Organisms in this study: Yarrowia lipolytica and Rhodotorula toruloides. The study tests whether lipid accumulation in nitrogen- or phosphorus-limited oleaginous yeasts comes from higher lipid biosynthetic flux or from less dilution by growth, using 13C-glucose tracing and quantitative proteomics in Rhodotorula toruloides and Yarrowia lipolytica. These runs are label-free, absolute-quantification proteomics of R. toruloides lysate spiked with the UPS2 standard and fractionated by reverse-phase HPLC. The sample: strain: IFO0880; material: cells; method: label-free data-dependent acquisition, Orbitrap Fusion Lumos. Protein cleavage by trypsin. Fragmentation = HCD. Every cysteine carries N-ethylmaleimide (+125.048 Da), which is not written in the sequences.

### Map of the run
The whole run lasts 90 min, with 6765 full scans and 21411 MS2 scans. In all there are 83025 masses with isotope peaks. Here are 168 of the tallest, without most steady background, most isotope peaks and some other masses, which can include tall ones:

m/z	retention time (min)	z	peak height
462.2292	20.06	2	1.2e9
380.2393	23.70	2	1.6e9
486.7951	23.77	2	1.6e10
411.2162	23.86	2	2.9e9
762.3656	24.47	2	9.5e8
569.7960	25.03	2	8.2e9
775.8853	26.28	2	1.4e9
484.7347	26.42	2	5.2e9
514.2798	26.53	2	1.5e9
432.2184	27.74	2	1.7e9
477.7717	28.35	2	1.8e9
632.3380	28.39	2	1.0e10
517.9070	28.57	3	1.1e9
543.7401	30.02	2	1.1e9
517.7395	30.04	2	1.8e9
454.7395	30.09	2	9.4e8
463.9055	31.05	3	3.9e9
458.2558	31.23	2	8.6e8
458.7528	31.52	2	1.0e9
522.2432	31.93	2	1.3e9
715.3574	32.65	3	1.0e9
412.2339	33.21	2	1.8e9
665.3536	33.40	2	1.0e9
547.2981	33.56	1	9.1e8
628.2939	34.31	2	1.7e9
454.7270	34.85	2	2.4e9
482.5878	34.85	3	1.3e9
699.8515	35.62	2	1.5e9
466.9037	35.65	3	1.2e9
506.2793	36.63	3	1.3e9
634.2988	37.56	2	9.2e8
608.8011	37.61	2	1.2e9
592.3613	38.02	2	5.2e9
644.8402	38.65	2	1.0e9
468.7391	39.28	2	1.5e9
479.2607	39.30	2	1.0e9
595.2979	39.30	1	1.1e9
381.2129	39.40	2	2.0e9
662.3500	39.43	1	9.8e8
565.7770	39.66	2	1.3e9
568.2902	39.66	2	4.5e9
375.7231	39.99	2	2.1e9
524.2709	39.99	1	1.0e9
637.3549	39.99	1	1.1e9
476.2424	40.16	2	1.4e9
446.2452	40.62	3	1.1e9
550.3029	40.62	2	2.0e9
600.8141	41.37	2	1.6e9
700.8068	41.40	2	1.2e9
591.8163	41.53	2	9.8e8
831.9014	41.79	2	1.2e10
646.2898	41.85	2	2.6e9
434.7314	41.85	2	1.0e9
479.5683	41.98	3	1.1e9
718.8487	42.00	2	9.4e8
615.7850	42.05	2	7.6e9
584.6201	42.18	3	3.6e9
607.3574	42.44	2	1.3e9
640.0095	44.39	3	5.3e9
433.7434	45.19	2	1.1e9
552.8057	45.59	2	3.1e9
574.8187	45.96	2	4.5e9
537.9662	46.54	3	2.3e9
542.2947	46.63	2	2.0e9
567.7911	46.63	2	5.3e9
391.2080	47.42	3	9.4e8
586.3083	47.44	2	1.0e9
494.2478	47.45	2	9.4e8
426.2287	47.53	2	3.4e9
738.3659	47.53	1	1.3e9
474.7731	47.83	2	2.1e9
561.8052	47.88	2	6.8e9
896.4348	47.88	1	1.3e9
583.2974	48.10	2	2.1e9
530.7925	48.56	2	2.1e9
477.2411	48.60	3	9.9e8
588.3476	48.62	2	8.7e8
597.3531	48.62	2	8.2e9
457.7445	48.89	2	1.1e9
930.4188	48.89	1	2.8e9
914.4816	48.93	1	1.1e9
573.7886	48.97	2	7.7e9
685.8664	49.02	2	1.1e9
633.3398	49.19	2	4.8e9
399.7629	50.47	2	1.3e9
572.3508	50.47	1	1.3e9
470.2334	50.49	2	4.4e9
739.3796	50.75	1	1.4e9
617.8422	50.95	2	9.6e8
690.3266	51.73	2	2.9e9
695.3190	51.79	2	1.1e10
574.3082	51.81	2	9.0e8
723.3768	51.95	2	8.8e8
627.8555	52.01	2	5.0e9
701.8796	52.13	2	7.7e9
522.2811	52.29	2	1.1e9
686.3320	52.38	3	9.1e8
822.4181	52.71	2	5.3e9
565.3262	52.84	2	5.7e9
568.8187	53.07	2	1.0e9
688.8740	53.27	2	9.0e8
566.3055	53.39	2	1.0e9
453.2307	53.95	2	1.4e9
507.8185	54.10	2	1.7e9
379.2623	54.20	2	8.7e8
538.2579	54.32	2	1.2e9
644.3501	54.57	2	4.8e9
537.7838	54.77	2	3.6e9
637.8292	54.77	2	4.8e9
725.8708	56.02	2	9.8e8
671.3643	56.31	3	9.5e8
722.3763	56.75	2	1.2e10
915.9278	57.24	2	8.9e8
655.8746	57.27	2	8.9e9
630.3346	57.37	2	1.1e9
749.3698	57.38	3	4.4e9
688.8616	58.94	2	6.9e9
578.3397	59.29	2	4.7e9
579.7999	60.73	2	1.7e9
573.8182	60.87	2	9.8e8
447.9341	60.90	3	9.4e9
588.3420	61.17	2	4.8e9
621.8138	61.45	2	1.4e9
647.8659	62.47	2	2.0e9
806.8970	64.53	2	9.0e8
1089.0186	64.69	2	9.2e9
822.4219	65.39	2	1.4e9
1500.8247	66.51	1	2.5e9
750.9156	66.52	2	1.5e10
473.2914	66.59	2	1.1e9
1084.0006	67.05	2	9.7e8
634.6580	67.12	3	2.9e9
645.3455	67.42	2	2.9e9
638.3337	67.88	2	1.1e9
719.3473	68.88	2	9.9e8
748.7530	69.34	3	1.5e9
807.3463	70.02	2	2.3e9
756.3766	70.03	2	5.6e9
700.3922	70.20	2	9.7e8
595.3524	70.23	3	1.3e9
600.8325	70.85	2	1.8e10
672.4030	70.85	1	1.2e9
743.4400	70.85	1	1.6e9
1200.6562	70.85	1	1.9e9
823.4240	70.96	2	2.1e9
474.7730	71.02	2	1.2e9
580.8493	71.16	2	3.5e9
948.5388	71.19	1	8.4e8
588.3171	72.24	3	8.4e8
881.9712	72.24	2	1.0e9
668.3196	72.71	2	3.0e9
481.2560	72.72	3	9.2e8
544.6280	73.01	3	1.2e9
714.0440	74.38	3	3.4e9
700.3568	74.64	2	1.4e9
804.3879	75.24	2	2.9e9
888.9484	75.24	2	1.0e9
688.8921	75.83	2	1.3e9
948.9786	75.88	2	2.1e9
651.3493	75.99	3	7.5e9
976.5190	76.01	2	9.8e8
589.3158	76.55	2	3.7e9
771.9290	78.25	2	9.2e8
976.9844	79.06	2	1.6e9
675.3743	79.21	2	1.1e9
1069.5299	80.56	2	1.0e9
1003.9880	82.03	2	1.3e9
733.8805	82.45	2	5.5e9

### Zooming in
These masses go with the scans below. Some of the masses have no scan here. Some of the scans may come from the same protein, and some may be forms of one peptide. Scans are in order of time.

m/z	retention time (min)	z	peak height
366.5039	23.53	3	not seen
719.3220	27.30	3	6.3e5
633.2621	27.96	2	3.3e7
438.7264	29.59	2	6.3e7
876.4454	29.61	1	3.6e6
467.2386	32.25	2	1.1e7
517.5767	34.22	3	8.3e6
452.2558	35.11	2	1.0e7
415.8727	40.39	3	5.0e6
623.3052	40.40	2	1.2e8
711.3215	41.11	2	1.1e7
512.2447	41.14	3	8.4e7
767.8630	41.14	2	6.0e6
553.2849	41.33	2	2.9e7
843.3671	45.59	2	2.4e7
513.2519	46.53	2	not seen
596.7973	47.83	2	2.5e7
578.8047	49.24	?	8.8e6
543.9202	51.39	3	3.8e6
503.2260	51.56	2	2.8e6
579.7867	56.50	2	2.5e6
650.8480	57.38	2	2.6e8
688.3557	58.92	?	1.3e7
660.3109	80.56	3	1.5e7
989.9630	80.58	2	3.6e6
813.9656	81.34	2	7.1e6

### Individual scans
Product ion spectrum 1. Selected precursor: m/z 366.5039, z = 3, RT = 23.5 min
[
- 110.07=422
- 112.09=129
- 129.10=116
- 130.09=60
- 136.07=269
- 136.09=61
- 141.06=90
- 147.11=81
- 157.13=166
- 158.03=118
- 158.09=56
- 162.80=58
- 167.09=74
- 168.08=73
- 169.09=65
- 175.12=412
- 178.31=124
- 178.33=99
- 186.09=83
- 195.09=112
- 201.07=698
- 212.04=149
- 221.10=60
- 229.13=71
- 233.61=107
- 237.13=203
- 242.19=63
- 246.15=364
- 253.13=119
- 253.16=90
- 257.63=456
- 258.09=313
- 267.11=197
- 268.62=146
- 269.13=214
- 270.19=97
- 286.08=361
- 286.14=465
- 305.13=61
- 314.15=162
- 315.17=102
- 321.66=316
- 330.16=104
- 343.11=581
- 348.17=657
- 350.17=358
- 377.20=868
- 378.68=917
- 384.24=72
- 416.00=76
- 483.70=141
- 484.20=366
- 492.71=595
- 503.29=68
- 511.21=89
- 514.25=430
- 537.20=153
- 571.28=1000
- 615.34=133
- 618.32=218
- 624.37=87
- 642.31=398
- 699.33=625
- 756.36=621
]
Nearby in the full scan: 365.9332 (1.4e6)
Interpretation: ICGGAGHMAR
Confidence: secure
From: Branchpoint-bridging protein (FGENESH: predicted gene_3.493, A0A0K3CG57)
Peak identities: immonium H (110.07) | immonium R-NH3 (112.09) | y1-NH3 (158.09) | int GH-CO (167.09) | y1 (175.12) | int GGA (186.09) | int GH (195.09) | y2-NH3 (229.13) | y2 (246.15) | y4++ (257.63) | int CG-CO (258.09) | int CG (286.08) | y5++ (286.14) | a2 (314.15) | y6++ (321.66) | int CGG (343.11) | y7++ (350.17) | y3 (377.20) | y8++ (378.68) | y9-NH3++ (484.20) | y9++ (492.71) | y4 (514.25) | y5 (571.28) | y6 (642.31) | y7 (699.33) | y8 (756.36)

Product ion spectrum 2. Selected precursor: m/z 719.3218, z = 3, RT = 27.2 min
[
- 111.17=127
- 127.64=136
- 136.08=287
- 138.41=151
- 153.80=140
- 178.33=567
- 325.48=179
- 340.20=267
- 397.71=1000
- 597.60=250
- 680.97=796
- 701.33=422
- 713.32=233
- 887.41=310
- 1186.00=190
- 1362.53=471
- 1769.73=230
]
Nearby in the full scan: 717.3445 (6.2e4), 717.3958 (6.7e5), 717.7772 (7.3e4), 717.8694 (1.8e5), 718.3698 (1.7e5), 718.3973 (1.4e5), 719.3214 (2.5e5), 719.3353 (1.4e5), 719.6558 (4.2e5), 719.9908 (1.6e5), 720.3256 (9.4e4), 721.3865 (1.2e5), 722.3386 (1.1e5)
Interpretation: DSYGGGYGGGYGRDDRGPPPR
Confidence: uncertain
From: Branchpoint-bridging protein (FGENESH: predicted gene_3.493, A0A0K3CG57), if the peptide is right
Peak identities: immonium Y (136.08) | y6++ (340.20) | y7++ (397.71) | precursor-H2O+++ (713.32) | y18-NH3++ (887.41) | b14 (1362.53) | b18-H2O (1769.73)

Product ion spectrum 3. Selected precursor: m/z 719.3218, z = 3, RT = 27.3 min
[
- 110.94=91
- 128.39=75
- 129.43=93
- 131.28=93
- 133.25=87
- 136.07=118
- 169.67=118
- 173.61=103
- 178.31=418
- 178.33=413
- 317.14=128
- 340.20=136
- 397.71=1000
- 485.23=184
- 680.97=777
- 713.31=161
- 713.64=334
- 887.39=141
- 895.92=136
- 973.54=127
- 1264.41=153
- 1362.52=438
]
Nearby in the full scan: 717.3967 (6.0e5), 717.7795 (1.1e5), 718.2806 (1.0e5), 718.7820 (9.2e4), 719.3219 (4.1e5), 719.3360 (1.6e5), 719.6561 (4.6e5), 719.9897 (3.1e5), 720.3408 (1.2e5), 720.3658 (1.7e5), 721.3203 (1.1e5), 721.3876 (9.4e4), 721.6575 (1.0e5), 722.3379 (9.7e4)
Interpretation: DSYGGGYGGGYGRDDRGPPPR
Confidence: uncertain
From: Branchpoint-bridging protein (FGENESH: predicted gene_3.493, A0A0K3CG57), if the peptide is right
Peak identities: immonium Y (136.07) | y6++ (340.20) | y7++ (397.71) | precursor-H2O+++ (713.31) | precursor-NH3+++ (713.64) | y18-NH3++ (887.39) | y18++ (895.92) | b14 (1362.52)

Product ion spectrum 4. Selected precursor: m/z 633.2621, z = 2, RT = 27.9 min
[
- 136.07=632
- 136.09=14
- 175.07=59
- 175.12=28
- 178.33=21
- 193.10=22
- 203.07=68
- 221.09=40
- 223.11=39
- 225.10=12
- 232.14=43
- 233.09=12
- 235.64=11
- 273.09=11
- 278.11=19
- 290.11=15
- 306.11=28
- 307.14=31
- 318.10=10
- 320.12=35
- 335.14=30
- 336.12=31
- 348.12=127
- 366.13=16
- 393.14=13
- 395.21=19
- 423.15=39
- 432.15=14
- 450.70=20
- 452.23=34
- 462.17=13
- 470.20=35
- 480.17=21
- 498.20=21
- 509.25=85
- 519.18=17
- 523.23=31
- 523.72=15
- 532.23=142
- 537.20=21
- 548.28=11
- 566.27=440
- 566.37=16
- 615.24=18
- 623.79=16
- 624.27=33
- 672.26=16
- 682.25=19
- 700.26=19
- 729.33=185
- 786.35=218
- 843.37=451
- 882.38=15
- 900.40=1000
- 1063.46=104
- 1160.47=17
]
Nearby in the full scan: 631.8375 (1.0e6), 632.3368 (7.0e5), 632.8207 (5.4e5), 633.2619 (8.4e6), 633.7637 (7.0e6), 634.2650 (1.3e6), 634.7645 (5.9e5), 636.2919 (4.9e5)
Interpretation: DSYGGGYGGGYGR
Confidence: secure
From: Branchpoint-bridging protein (FGENESH: predicted gene_3.493, A0A0K3CG57)
Peak identities: immonium Y (136.07) | a2 (175.07) | y1 (175.12) | int YG-CO (193.10) | b2 (203.07) | int YG (221.09) | y2 (232.14) | int YGG (278.11) | int YGGG (335.14) | b3-H2O (348.12) | b3 (366.13) | y3 (395.21) | b4 (423.15) | y10++ (450.70) | y4 (452.23) | b5-H2O (462.17) | b5 (480.17) | y5 (509.25) | b6-H2O (519.18) | y11-NH3++ (523.72) | y11++ (532.23) | b6 (537.20) | y6 (566.27) | a7 (672.26) | b7-H2O (682.25) | b7 (700.26) | y7 (729.33) | y8 (786.35) | y9 (843.37) | y10 (900.40) | y11 (1063.46)

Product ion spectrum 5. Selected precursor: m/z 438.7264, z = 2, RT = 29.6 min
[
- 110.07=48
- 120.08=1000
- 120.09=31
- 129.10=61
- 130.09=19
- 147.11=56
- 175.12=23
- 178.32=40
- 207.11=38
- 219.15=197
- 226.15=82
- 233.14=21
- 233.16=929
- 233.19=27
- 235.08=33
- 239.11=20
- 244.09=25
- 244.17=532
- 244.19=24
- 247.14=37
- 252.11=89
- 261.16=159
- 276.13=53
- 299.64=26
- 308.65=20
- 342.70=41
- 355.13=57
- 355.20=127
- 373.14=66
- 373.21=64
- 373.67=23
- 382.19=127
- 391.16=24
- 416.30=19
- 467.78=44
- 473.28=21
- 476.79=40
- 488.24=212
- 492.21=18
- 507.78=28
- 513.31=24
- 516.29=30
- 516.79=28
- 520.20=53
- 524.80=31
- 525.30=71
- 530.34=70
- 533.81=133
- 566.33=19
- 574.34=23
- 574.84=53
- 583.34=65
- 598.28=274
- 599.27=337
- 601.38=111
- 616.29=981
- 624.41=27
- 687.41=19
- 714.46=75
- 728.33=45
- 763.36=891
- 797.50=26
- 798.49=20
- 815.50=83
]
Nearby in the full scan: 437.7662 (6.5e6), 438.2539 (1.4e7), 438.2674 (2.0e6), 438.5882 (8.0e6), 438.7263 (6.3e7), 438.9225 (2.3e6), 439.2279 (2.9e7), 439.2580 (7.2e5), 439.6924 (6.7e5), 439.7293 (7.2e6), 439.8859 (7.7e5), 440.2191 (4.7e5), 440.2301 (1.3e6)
Interpretation: LFQDEPK
Confidence: secure
From: Acireductone dioxygenase (ADI1, A0A511KBC2)
Peak identities: immonium F (120.08) | y1-H2O (129.10) | y1-NH3 (130.09) | y1 (147.11) | y2-H2O (226.15) | a2 (233.16) | int QD (244.09) | y2 (244.17) | b2 (261.16) | int FQ (276.13) | y5-H2O++ (299.64) | y5++ (308.65) | int QDE-H2O (355.13) | y3-H2O (355.20) | int QDE (373.14) | y3 (373.21) | y6-NH3++ (373.67) | y6++ (382.19) | y4 (488.24) | int FQDE (520.20) | y5-H2O (598.28) | y5-NH3 (599.27) | y5 (616.29) | y6 (763.36)
Probably co-isolated: FVNHTLANLRK (3+, m/z 438.25): b2 (247.14) | y3 (416.30) | y4 (530.34) | y5 (601.38) | y6 (714.46) | y7 (815.50)

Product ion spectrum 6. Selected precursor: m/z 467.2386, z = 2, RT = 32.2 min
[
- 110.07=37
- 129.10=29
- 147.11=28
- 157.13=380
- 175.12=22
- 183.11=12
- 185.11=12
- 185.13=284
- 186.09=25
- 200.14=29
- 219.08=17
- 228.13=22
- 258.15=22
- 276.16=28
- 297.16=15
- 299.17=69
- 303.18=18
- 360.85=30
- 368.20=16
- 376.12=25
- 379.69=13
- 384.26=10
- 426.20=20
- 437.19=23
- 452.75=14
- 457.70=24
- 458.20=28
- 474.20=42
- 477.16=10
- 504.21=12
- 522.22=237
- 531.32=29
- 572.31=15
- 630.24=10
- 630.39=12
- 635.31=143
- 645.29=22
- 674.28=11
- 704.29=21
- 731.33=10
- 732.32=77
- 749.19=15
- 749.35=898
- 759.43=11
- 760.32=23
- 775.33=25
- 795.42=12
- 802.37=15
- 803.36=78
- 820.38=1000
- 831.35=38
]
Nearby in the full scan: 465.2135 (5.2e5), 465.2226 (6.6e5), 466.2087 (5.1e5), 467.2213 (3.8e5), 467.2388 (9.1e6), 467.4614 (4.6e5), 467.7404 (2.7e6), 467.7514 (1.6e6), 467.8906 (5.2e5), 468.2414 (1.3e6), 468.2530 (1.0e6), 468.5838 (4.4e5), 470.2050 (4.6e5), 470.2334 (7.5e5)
Interpretation: unidentified

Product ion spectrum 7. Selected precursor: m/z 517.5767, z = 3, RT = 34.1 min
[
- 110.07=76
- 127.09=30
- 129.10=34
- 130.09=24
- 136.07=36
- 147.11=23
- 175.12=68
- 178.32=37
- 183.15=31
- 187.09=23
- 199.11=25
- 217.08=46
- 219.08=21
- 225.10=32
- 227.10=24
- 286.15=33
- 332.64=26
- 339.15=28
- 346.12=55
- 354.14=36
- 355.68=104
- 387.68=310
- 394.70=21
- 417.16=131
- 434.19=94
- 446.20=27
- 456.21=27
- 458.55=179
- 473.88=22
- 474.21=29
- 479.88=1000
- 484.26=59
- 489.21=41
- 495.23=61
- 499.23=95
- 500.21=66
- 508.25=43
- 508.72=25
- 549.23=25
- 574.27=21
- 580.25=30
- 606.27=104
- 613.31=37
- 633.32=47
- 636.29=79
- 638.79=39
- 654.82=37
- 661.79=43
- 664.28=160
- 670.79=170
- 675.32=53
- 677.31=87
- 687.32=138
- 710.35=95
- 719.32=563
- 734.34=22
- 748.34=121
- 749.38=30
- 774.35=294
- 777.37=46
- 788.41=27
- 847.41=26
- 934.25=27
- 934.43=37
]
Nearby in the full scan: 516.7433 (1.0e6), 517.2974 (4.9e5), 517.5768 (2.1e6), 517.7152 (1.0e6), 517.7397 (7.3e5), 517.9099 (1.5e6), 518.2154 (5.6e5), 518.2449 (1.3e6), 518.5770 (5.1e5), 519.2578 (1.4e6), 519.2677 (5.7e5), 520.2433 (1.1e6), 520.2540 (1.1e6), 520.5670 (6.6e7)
Interpretation: IPENWHPPSGM(+15.99)NR
Confidence: secure
From: Branchpoint-bridging protein (FGENESH: predicted gene_3.493, A0A0K3CG57)
Peak identities: immonium H (110.07) | y1 (175.12) | a2 (183.15) | y6++ (339.15) | y7-CH4SO++ (355.68) | y7++ (387.68) | y8++ (456.21) | y12+++ (479.88) | y10-CH4SO++ (574.27) | y5 (580.25) | y10++ (606.27) | y6-CH4SO (613.31) | y11-CH4SO++ (638.79) | y11-H2O++ (661.79) | int PENWH (664.28) | y11++ (670.79) | y12-CH4SO++ (687.32) | y7-CH4SO (710.35) | y12++ (719.32) | y7 (774.35) | b6 (777.37) | y8-CH4SO (847.41)

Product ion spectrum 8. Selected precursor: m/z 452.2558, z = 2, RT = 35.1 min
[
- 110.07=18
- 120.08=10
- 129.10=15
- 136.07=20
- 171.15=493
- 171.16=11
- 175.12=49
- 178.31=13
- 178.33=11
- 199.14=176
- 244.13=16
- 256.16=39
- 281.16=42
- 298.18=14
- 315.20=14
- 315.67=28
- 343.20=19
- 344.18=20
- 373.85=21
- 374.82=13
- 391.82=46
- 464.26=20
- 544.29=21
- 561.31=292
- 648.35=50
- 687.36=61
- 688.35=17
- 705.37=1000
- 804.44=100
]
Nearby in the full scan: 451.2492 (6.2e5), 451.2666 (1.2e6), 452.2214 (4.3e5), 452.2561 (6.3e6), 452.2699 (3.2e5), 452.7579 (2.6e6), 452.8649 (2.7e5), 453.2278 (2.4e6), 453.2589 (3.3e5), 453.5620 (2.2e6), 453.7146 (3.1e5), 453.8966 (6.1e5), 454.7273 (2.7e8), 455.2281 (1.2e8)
Interpretation: VVGSPAAFR
Confidence: secure
From: NAD dependent oxidoreductase (Rt10032_c08g3437, A0A511KGB8)
Peak identities: immonium F (120.08) | a2 (171.15) | y1 (175.12) | b2 (199.14) | int VGS (244.13) | b3 (256.16) | y5++ (281.16) | a4 (315.20) | y6-H2O++ (315.67) | b4 (343.20) | y7-H2O++ (344.18) | y4 (464.26) | y5-NH3 (544.29) | y5 (561.31) | y6 (648.35) | y7-H2O (687.36) | y7-NH3 (688.35) | y7 (705.37) | y8 (804.44)

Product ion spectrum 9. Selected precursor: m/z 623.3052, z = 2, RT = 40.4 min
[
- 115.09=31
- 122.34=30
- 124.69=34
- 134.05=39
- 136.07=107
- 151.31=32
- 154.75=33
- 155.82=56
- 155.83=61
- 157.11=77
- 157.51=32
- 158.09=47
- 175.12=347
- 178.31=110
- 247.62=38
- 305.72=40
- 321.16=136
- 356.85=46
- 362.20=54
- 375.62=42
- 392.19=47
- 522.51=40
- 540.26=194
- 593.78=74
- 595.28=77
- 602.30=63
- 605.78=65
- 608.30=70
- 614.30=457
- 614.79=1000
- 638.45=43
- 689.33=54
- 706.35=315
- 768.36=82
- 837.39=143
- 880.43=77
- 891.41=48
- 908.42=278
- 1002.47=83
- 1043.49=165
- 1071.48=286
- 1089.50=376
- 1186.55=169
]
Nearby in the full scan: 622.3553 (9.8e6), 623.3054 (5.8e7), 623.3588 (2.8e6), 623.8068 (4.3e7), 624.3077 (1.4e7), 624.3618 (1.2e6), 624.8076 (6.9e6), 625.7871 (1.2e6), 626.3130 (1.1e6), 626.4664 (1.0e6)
Interpretation: RSSFVEMAYR
Confidence: secure
From: NAD dependent oxidoreductase (Rt10032_c08g3437, A0A511KGB8)
Peak identities: immonium Y (136.07) | y1-H2O (157.11) | y1-NH3 (158.09) | y1 (175.12) | y2-NH3 (321.16) | y3-NH3 (392.19) | y4 (540.26) | precursor-H2O++ (614.30) | precursor-NH3++ (614.79) | b6-NH3 (689.33) | b6 (706.35) | y6 (768.36) | b7 (837.39) | a8 (880.43) | b8-NH3 (891.41) | b8 (908.42) | y8 (1002.47) | a9 (1043.49) | b9 (1071.48) | y9 (1089.50)

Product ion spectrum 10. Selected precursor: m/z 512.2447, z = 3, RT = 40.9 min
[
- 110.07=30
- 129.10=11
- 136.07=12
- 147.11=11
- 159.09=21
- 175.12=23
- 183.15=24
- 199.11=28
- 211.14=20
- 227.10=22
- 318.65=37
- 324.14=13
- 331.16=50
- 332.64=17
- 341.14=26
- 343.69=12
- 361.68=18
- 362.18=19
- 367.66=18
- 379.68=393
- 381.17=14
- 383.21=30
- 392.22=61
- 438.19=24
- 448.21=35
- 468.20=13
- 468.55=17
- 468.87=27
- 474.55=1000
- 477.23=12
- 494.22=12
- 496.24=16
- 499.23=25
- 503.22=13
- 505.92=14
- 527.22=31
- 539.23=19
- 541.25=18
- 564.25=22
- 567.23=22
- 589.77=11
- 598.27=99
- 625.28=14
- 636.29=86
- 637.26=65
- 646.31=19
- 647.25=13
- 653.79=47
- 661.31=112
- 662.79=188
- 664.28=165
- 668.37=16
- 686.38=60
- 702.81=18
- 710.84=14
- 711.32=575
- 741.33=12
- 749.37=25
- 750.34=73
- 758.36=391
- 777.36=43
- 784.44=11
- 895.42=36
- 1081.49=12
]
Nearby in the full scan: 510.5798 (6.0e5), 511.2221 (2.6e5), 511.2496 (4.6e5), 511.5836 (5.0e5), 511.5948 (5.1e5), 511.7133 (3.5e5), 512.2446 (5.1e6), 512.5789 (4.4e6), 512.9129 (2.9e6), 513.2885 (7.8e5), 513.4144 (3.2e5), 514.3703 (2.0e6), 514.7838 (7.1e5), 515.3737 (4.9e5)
Against scan 7, this peptide measures about 16.00 Da lighter. The peaks in common include scan 7's b6 and y1. Moved by the same mass, divided by the ion's charge: that scan's y5 to 564.25, y6++ to 331.16, y7 to 758.36, y7++ to 379.68, y8++ to 448.21.
Interpretation: IPENWHPPSGMNR
Confidence: secure
From: Branchpoint-bridging protein (FGENESH: predicted gene_3.493, A0A0K3CG57)
Peak identities: immonium H (110.07) | immonium W (159.09) | y1 (175.12) | a2 (183.15) | int PE-CO (199.11) | b2 (211.14) | int PE (227.10) | int WH (324.14) | y6++ (331.16) | int PEN (341.14) | y7++ (379.68) | int NWH (438.19) | y8++ (448.21) | y12+++ (474.55) | int PENW (527.22) | y9++ (541.25) | y5 (564.25) | int ENWH (567.23) | y10++ (598.27) | y11-H2O++ (653.79) | y6 (661.31) | y11++ (662.79) | int PENWH (664.28) | y12-NH3++ (702.81) | y12++ (711.32) | y7-NH3 (741.33) | a6 (749.37) | y7 (758.36) | b6 (777.36) | y8 (895.42) | y9 (1081.49)

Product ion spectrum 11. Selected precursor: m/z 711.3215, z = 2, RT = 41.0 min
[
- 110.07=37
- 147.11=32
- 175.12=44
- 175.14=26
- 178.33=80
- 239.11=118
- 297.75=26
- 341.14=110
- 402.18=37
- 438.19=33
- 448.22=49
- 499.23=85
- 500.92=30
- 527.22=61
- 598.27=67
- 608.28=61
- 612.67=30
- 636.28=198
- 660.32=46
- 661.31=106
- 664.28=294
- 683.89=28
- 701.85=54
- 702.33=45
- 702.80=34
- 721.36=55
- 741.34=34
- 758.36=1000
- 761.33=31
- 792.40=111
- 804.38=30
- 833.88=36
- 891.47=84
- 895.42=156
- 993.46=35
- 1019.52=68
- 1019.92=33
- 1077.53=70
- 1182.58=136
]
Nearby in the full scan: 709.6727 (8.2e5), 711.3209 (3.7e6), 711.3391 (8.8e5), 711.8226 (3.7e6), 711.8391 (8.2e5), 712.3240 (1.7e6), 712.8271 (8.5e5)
Compared with scan 10, this peptide measures about 113.08 Da lighter. The two peak together, so the shorter may have broken off the longer in the ion source. Shared peaks include scan 10's y1, y6, y7, y8, y8++ and y10++. Shifted by that mass: scan 10's b6 to 664.28 (b5 here).
Interpretation: PENWHPPSGMNR
Confidence: secure
From: Branchpoint-bridging protein (FGENESH: predicted gene_3.493, A0A0K3CG57)
Peak identities: immonium H (110.07) | y1 (175.12) | b3 (341.14) | int NWH (438.19) | y8++ (448.22) | a4 (499.23) | b4 (527.22) | y10++ (598.27) | a5 (636.28) | y6 (661.31) | b5 (664.28) | precursor-NH3++ (702.80) | y7-NH3 (741.34) | y7 (758.36) | b6 (761.33) | y8 (895.42)

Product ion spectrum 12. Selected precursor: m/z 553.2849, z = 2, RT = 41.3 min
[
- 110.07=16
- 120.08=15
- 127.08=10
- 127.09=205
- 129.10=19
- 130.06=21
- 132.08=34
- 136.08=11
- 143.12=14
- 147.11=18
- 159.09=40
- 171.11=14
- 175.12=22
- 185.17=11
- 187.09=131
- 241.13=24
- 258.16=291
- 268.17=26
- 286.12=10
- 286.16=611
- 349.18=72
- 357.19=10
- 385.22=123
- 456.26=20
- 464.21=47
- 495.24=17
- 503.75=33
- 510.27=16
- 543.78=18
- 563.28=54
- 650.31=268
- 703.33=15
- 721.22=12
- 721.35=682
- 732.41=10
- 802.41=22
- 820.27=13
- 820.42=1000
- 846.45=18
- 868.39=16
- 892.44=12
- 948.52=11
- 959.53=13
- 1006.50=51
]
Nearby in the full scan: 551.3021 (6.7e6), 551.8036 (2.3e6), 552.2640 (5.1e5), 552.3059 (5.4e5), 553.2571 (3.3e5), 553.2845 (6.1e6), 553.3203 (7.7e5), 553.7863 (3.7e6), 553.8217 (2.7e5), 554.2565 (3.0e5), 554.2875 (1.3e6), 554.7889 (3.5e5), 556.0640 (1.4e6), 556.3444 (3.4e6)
Interpretation: VWVASVDSSR
Confidence: secure
From: isoleucine--tRNA ligase (FGENESH: predicted gene_7.413, A0A0K3CHQ3)
Peak identities: int VA-CO (143.12) | immonium W (159.09) | int VA (171.11) | y1 (175.12) | a2 (258.16) | b2 (286.16) | y3 (349.18) | int WVA (357.19) | b3 (385.22) | b4 (456.26) | y4 (464.21) | y9-NH3++ (495.24) | y9++ (503.75) | y5 (563.28) | y6 (650.31) | y7 (721.35) | y8-H2O (802.41) | y8 (820.42) | y9 (1006.50)

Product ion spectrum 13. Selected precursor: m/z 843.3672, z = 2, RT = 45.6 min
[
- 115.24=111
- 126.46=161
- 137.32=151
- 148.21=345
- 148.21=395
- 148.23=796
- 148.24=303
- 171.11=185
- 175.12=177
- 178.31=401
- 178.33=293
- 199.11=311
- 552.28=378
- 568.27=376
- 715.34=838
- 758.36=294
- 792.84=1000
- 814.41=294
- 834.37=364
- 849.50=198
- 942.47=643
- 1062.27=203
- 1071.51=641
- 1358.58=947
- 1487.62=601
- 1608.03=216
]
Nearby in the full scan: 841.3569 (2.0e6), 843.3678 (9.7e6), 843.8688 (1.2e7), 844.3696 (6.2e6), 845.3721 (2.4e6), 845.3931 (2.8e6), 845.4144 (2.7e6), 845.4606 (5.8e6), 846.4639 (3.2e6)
Interpretation: TPEGDDEQVYTFER
Confidence: secure
From: NAD dependent oxidoreductase (Rt10032_c08g3437, A0A511KGB8)
Peak identities: a2 (171.11) | y1 (175.12) | b2 (199.11) | y4 (552.28) | y5 (715.34) | y13++ (792.84) | y6 (814.41) | precursor-H2O++ (834.37) | y7 (942.47) | y8 (1071.51) | y11 (1358.58) | y12 (1487.62)

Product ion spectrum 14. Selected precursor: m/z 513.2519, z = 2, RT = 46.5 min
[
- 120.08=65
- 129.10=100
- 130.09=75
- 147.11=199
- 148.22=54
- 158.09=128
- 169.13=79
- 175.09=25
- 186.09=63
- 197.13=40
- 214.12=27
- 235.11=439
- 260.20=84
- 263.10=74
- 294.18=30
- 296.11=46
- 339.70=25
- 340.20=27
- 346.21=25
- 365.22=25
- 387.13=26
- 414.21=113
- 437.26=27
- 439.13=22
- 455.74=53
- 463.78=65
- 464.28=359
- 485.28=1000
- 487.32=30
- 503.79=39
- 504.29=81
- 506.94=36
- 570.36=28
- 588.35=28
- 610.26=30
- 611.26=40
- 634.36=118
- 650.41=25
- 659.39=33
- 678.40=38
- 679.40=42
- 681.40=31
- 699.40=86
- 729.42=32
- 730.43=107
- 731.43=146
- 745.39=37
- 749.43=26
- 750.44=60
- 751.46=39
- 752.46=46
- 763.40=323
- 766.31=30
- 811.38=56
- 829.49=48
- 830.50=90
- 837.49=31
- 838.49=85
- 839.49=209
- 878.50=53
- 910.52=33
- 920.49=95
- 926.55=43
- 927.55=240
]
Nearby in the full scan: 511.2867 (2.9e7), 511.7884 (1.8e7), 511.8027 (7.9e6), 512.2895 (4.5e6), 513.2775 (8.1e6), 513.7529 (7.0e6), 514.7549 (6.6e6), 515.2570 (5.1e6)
Interpretation: DFEM(+15.99)QVLK
Confidence: secure
From: NAD dependent oxidoreductase (Rt10032_c08g3437, A0A511KGB8)
Peak identities: immonium F (120.08) | y1-H2O (129.10) | y1-NH3 (130.09) | y1 (147.11) | a2 (235.11) | y2 (260.20) | b2 (263.10) | y7++ (455.74) | y4 (487.32) | y5-CH4SO (570.36) | y5 (634.36) | y6-CH4SO (699.40) | y6-H2O (745.39) | y6 (763.40) | b6 (766.31)

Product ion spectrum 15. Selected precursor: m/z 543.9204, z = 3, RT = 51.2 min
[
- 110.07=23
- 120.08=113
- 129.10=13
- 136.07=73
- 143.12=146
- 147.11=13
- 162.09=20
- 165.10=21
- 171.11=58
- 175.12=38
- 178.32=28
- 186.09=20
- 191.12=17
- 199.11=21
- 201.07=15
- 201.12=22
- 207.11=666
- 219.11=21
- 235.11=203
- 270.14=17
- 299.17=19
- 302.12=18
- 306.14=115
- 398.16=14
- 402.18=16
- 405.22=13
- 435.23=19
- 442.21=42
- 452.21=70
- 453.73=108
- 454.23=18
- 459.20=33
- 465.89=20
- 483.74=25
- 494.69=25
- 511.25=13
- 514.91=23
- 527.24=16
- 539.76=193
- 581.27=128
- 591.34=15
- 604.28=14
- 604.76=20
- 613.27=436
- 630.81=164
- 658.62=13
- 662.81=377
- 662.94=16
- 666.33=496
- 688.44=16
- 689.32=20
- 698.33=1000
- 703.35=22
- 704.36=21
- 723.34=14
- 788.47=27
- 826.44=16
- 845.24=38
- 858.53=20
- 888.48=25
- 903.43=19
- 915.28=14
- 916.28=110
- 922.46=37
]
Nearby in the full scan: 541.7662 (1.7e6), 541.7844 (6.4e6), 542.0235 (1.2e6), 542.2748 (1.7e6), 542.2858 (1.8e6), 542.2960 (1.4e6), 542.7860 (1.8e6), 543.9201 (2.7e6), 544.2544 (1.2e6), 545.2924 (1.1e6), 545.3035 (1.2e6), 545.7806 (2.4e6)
Interpretation: SFAVM(+15.99)GDWERPYR
Confidence: secure
From: isoleucine--tRNA ligase (FGENESH: predicted gene_7.413, A0A0K3CHQ3)
Peak identities: immonium F (120.08) | immonium Y (136.07) | int AV-CO (143.12) | int AV (171.11) | y1 (175.12) | int FA-CO (191.12) | a2 (207.11) | int FA (219.11) | b2 (235.11) | b3 (306.14) | y3 (435.23) | y10+++ (442.21) | y6++ (453.73) | y11+++ (465.89) | y7++ (511.25) | y12+++ (514.91) | y8++ (539.76) | y9-CH4SO++ (581.27) | y4 (591.34) | y9-NH3++ (604.76) | y9++ (613.27) | y10-CH4SO++ (630.81) | y10++ (662.81) | y11-CH4SO++ (666.33) | y11-H2O++ (689.32) | y11++ (698.33) | y5-NH3 (703.35)

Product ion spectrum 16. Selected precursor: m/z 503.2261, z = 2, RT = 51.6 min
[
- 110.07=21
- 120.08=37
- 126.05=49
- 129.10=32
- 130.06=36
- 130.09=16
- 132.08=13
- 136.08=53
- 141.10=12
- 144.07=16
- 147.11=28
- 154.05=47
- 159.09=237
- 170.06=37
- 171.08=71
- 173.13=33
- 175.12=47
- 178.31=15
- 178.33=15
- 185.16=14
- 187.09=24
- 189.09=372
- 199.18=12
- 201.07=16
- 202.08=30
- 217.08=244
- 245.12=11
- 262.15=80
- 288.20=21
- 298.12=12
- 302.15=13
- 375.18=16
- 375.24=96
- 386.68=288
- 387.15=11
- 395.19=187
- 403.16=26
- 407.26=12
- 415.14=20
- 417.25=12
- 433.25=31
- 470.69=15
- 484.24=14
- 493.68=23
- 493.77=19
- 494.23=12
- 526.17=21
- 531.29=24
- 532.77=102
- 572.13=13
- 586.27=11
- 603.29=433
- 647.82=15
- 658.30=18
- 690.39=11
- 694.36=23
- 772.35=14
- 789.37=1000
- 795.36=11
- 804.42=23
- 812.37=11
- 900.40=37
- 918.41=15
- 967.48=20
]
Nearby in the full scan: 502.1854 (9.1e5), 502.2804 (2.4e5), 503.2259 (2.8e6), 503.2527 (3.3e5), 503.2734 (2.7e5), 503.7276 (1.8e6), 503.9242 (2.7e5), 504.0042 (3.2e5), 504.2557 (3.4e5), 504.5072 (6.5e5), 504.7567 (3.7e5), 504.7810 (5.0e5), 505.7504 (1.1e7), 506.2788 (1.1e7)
Interpretation: SEWCISR
Confidence: secure
From: isoleucine--tRNA ligase (FGENESH: predicted gene_7.413, A0A0K3CHQ3)
Peak identities: immonium W (159.09) | y1 (175.12) | a2 (189.09) | b2 (217.08) | y2-NH3 (245.12) | y2 (262.15) | y4++ (302.15) | y3 (375.24) | y5-NH3++ (386.68) | int WC-CO (387.15) | y5++ (395.19) | b3 (403.16) | int WC (415.14) | y4-NH3 (586.27) | y4 (603.29) | y5-NH3 (772.35) | y5 (789.37) | y6-H2O (900.40) | y6 (918.41)

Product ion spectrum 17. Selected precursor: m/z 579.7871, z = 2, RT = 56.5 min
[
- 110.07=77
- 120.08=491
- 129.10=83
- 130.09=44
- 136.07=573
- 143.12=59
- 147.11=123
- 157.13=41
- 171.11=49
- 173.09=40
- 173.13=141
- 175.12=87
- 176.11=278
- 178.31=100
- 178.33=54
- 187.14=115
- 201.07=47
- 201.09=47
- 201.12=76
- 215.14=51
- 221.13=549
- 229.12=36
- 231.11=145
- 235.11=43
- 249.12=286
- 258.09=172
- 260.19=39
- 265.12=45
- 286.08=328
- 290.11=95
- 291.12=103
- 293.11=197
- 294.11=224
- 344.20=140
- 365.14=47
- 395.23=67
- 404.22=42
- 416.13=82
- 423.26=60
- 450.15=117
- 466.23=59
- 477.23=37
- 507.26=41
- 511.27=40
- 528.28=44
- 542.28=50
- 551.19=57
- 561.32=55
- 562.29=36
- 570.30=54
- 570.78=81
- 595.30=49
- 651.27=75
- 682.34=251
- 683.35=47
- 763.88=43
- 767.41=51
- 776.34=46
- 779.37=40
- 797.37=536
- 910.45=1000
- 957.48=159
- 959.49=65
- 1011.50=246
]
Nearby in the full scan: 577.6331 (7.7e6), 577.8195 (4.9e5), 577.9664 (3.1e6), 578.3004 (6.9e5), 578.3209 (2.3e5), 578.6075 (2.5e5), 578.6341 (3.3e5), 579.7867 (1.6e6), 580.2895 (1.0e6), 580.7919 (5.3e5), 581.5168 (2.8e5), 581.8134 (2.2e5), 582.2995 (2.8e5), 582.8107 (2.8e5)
Interpretation: FTLDSGDYIK
Confidence: secure
From: Acireductone dioxygenase (ADI1, A0A511KBC2)
Peak identities: immonium F (120.08) | y1-H2O (129.10) | y1-NH3 (130.09) | immonium Y (136.07) | y1 (147.11) | int TL-CO (187.14) | int LD-CO (201.12) | int TL (215.14) | a2 (221.13) | int LD (229.12) | b2-H2O (231.11) | b2 (249.12) | y2 (260.19) | b3-H2O (344.20) | y3 (423.26) | b4 (477.23) | precursor-H2O++ (570.78) | y5 (595.30) | y6 (682.34) | y7-H2O (779.37) | y7 (797.37) | y8 (910.45) | y9 (1011.50)

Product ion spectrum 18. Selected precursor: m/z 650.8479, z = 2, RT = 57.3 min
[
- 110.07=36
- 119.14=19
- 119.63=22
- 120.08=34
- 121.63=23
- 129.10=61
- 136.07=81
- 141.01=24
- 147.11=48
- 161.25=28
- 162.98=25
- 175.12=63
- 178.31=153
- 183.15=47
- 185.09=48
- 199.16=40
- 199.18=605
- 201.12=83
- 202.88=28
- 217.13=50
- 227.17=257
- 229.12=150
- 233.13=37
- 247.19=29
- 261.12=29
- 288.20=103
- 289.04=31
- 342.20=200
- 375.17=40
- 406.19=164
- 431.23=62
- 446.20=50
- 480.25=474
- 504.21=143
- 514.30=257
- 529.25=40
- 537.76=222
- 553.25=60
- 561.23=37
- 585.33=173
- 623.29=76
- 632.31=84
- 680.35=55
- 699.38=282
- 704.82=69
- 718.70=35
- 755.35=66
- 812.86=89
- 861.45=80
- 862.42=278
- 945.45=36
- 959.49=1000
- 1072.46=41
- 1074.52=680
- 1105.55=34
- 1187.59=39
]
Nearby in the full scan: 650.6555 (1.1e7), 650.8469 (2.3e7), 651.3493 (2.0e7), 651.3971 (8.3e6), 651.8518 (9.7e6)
Interpretation: LIDPYNAPELR
Confidence: secure
From: NAD dependent oxidoreductase (Rt10032_c08g3437, A0A511KGB8)
Peak identities: immonium Y (136.07) | y1 (175.12) | a2 (199.18) | int ID-CO (201.12) | b2 (227.17) | int ID (229.12) | int PY-CO (233.13) | int PY (261.12) | y2 (288.20) | b3 (342.20) | int PYN (375.17) | int PYNA (446.20) | y8++ (480.25) | y4 (514.30) | y9-NH3++ (529.25) | y9++ (537.76) | y5 (585.33) | y6 (699.38) | y8 (959.49) | y9 (1074.52) | y10 (1187.59)

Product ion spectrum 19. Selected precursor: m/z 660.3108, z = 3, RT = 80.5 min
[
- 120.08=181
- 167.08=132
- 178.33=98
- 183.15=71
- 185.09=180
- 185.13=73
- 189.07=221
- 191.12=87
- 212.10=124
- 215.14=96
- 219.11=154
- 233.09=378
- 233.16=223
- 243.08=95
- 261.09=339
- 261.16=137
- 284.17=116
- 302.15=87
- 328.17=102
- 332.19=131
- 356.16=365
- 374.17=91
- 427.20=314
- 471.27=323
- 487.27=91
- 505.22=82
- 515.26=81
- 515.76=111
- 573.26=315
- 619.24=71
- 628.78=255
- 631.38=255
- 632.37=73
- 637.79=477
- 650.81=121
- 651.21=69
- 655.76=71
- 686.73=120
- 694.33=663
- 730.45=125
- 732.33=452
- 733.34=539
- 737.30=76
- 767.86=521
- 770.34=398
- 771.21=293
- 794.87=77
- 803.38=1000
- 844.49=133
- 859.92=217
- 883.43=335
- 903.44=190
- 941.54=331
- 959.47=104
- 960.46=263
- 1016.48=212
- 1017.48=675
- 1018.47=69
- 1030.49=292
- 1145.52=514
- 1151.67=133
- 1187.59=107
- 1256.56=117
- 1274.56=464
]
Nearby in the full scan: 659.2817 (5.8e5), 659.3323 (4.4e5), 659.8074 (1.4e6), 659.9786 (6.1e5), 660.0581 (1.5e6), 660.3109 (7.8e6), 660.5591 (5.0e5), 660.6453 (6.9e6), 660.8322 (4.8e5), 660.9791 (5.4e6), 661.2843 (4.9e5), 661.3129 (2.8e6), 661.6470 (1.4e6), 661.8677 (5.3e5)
Interpretation: EMIAFIEN(+0.98)FINNEEHK
Confidence: secure
From: Uncharacterized protein (FGENESH: predicted gene_10.277, A0A0K3CIT7)
Peak identities: immonium F (120.08) | int IA (185.13) | int AF-CO (191.12) | int AF (219.11) | a2 (233.09) | int FI-CO (233.16) | b2-H2O (243.08) | b2 (261.09) | int FI (261.16) | y2 (284.17) | int IAF (332.19) | b3-H2O (356.16) | b3 (374.17) | b4-H2O (427.20) | y9++ (573.26) | y10-H2O++ (628.78) | y10++ (637.79) | y11++ (694.33) | y12++ (767.86) | y6 (770.34) | y13-NH3++ (794.87) | y13++ (803.38) | y14++ (859.92) | y7 (883.43) | y8 (1030.49) | y9 (1145.52) | y10-H2O (1256.56) | y10 (1274.56)

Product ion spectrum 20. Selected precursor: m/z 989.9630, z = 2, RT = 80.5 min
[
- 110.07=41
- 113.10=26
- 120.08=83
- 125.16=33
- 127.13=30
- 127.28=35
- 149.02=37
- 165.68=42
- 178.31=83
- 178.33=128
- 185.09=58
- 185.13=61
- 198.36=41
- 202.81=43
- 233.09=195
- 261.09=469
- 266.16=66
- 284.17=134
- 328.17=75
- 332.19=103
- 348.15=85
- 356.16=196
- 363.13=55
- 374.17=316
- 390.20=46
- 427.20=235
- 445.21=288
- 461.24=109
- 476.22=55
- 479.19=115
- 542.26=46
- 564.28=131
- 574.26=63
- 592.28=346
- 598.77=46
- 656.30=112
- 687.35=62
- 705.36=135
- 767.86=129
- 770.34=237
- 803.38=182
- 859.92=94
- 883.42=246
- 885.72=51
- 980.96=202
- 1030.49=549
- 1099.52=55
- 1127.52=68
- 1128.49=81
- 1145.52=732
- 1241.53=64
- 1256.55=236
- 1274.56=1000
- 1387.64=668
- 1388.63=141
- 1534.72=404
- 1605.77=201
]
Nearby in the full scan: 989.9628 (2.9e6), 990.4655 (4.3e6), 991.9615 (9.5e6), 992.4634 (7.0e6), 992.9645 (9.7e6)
The same neutral mass as scan 19, in a different charge state and at about the same time. Recurring here: scan 19's y6, y7, y8, y9, y10, y12++, y13++ and y14++.
Interpretation: EMIAFIEN(+0.98)FINNEEHK
Confidence: secure
From: Uncharacterized protein (FGENESH: predicted gene_10.277, A0A0K3CIT7)
Peak identities: immonium H (110.07) | immonium F (120.08) | int IA (185.13) | a2 (233.09) | b2 (261.09) | y2-H2O (266.16) | y2 (284.17) | int IAF (332.19) | b3-H2O (356.16) | b3 (374.17) | int FIE (390.20) | b4-H2O (427.20) | b4 (445.21) | int AFIE (461.24) | y4 (542.26) | a5 (564.28) | b5 (592.28) | y5 (656.30) | b6-H2O (687.35) | b6 (705.36) | y12++ (767.86) | y6 (770.34) | y13++ (803.38) | y14++ (859.92) | y7 (883.42) | precursor-H2O++ (980.96) | y8 (1030.49) | y9-H2O (1127.52) | y9-NH3 (1128.49) | y9 (1145.52) | y10-H2O (1256.55) | y10 (1274.56) | y11 (1387.64) | y12 (1534.72)

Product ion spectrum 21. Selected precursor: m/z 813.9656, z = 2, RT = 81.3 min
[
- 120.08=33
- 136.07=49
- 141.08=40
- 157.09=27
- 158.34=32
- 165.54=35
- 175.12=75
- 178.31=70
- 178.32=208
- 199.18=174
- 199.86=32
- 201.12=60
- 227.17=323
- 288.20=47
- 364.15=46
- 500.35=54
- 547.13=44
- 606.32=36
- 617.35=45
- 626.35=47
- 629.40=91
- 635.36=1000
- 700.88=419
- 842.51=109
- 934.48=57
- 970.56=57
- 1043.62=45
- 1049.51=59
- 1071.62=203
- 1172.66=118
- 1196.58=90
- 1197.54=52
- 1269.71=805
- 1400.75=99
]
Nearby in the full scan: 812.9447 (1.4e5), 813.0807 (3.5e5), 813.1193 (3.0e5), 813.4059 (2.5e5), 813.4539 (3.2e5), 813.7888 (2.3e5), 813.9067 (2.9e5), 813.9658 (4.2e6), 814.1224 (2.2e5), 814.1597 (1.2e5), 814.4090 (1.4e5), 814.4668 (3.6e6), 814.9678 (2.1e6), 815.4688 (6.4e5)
Interpretation: not identified

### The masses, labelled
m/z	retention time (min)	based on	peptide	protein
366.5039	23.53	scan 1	ICGGAGHMAR	Branchpoint-bridging protein (A0A0K3CG57)
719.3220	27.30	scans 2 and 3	DSYGGGYGGGYGRDDRGPPPR (uncertain)	Branchpoint-bridging protein (A0A0K3CG57), if the peptide is right
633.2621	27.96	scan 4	DSYGGGYGGGYGR	Branchpoint-bridging protein (A0A0K3CG57)
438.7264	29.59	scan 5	LFQDEPK	ADI1
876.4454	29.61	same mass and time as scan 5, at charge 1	LFQDEPK	ADI1
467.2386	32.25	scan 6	unknown	-
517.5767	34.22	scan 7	IPENWHPPSGM(+15.99)NR	Branchpoint-bridging protein (A0A0K3CG57)
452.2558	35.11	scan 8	VVGSPAAFR	NAD dependent oxidoreductase (A0A511KGB8)
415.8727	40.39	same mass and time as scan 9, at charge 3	RSSFVEMAYR	NAD dependent oxidoreductase (A0A511KGB8)
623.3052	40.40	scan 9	RSSFVEMAYR	NAD dependent oxidoreductase (A0A511KGB8)
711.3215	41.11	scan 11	PENWHPPSGMNR	Branchpoint-bridging protein (A0A0K3CG57)
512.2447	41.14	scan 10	IPENWHPPSGMNR	Branchpoint-bridging protein (A0A0K3CG57)
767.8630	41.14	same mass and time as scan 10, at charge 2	IPENWHPPSGMNR	Branchpoint-bridging protein (A0A0K3CG57)
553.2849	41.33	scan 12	VWVASVDSSR	isoleucine--tRNA ligase (A0A0K3CHQ3)
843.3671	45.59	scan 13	TPEGDDEQVYTFER	NAD dependent oxidoreductase (A0A511KGB8)
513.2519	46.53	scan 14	DFEM(+15.99)QVLK	NAD dependent oxidoreductase (A0A511KGB8)
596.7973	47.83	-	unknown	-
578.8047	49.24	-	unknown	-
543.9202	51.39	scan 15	SFAVM(+15.99)GDWERPYR	isoleucine--tRNA ligase (A0A0K3CHQ3)
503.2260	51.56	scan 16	SEWCISR	isoleucine--tRNA ligase (A0A0K3CHQ3)
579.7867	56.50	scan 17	FTLDSGDYIK	ADI1
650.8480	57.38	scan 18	LIDPYNAPELR	NAD dependent oxidoreductase (A0A511KGB8)
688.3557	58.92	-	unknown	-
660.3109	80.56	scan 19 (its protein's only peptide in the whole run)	EMIAFIEN(+0.98)FINNEEHK	Uncharacterized protein (A0A0K3CIT7) (rests on one peptide)
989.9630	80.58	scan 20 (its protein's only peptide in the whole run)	EMIAFIEN(+0.98)FINNEEHK	Uncharacterized protein (A0A0K3CIT7) (rests on one peptide)
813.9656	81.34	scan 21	unknown	-

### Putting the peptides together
- Scans 1, 4, 7, 10 and 11: 4 peptides of Branchpoint-bridging protein (FGENESH: predicted gene_3.493, A0A0K3CG57). These scans cover residues 46-58, 415-424 and 514-526 of its 1061 residues. Scans 2 and 3 may belong here too.
- Scans 5 and 17: 2 peptides of Acireductone dioxygenase (ADI1, A0A511KBC2). These scans cover residues 129-138 and 142-148 of its 173 residues.
- Scans 8, 9, 13, 14 and 18: 5 peptides of NAD dependent oxidoreductase (Rt10032_c08g3437, A0A511KGB8). These scans cover residues 96-105, 130-138, 146-153, 342-352 and 355-368 of its 439 residues.
- Scans 12, 15 and 16: 3 peptides of isoleucine--tRNA ligase (FGENESH: predicted gene_7.413, A0A0K3CHQ3). These scans cover residues 188-200, 539-545 and 740-749 of its 1081 residues.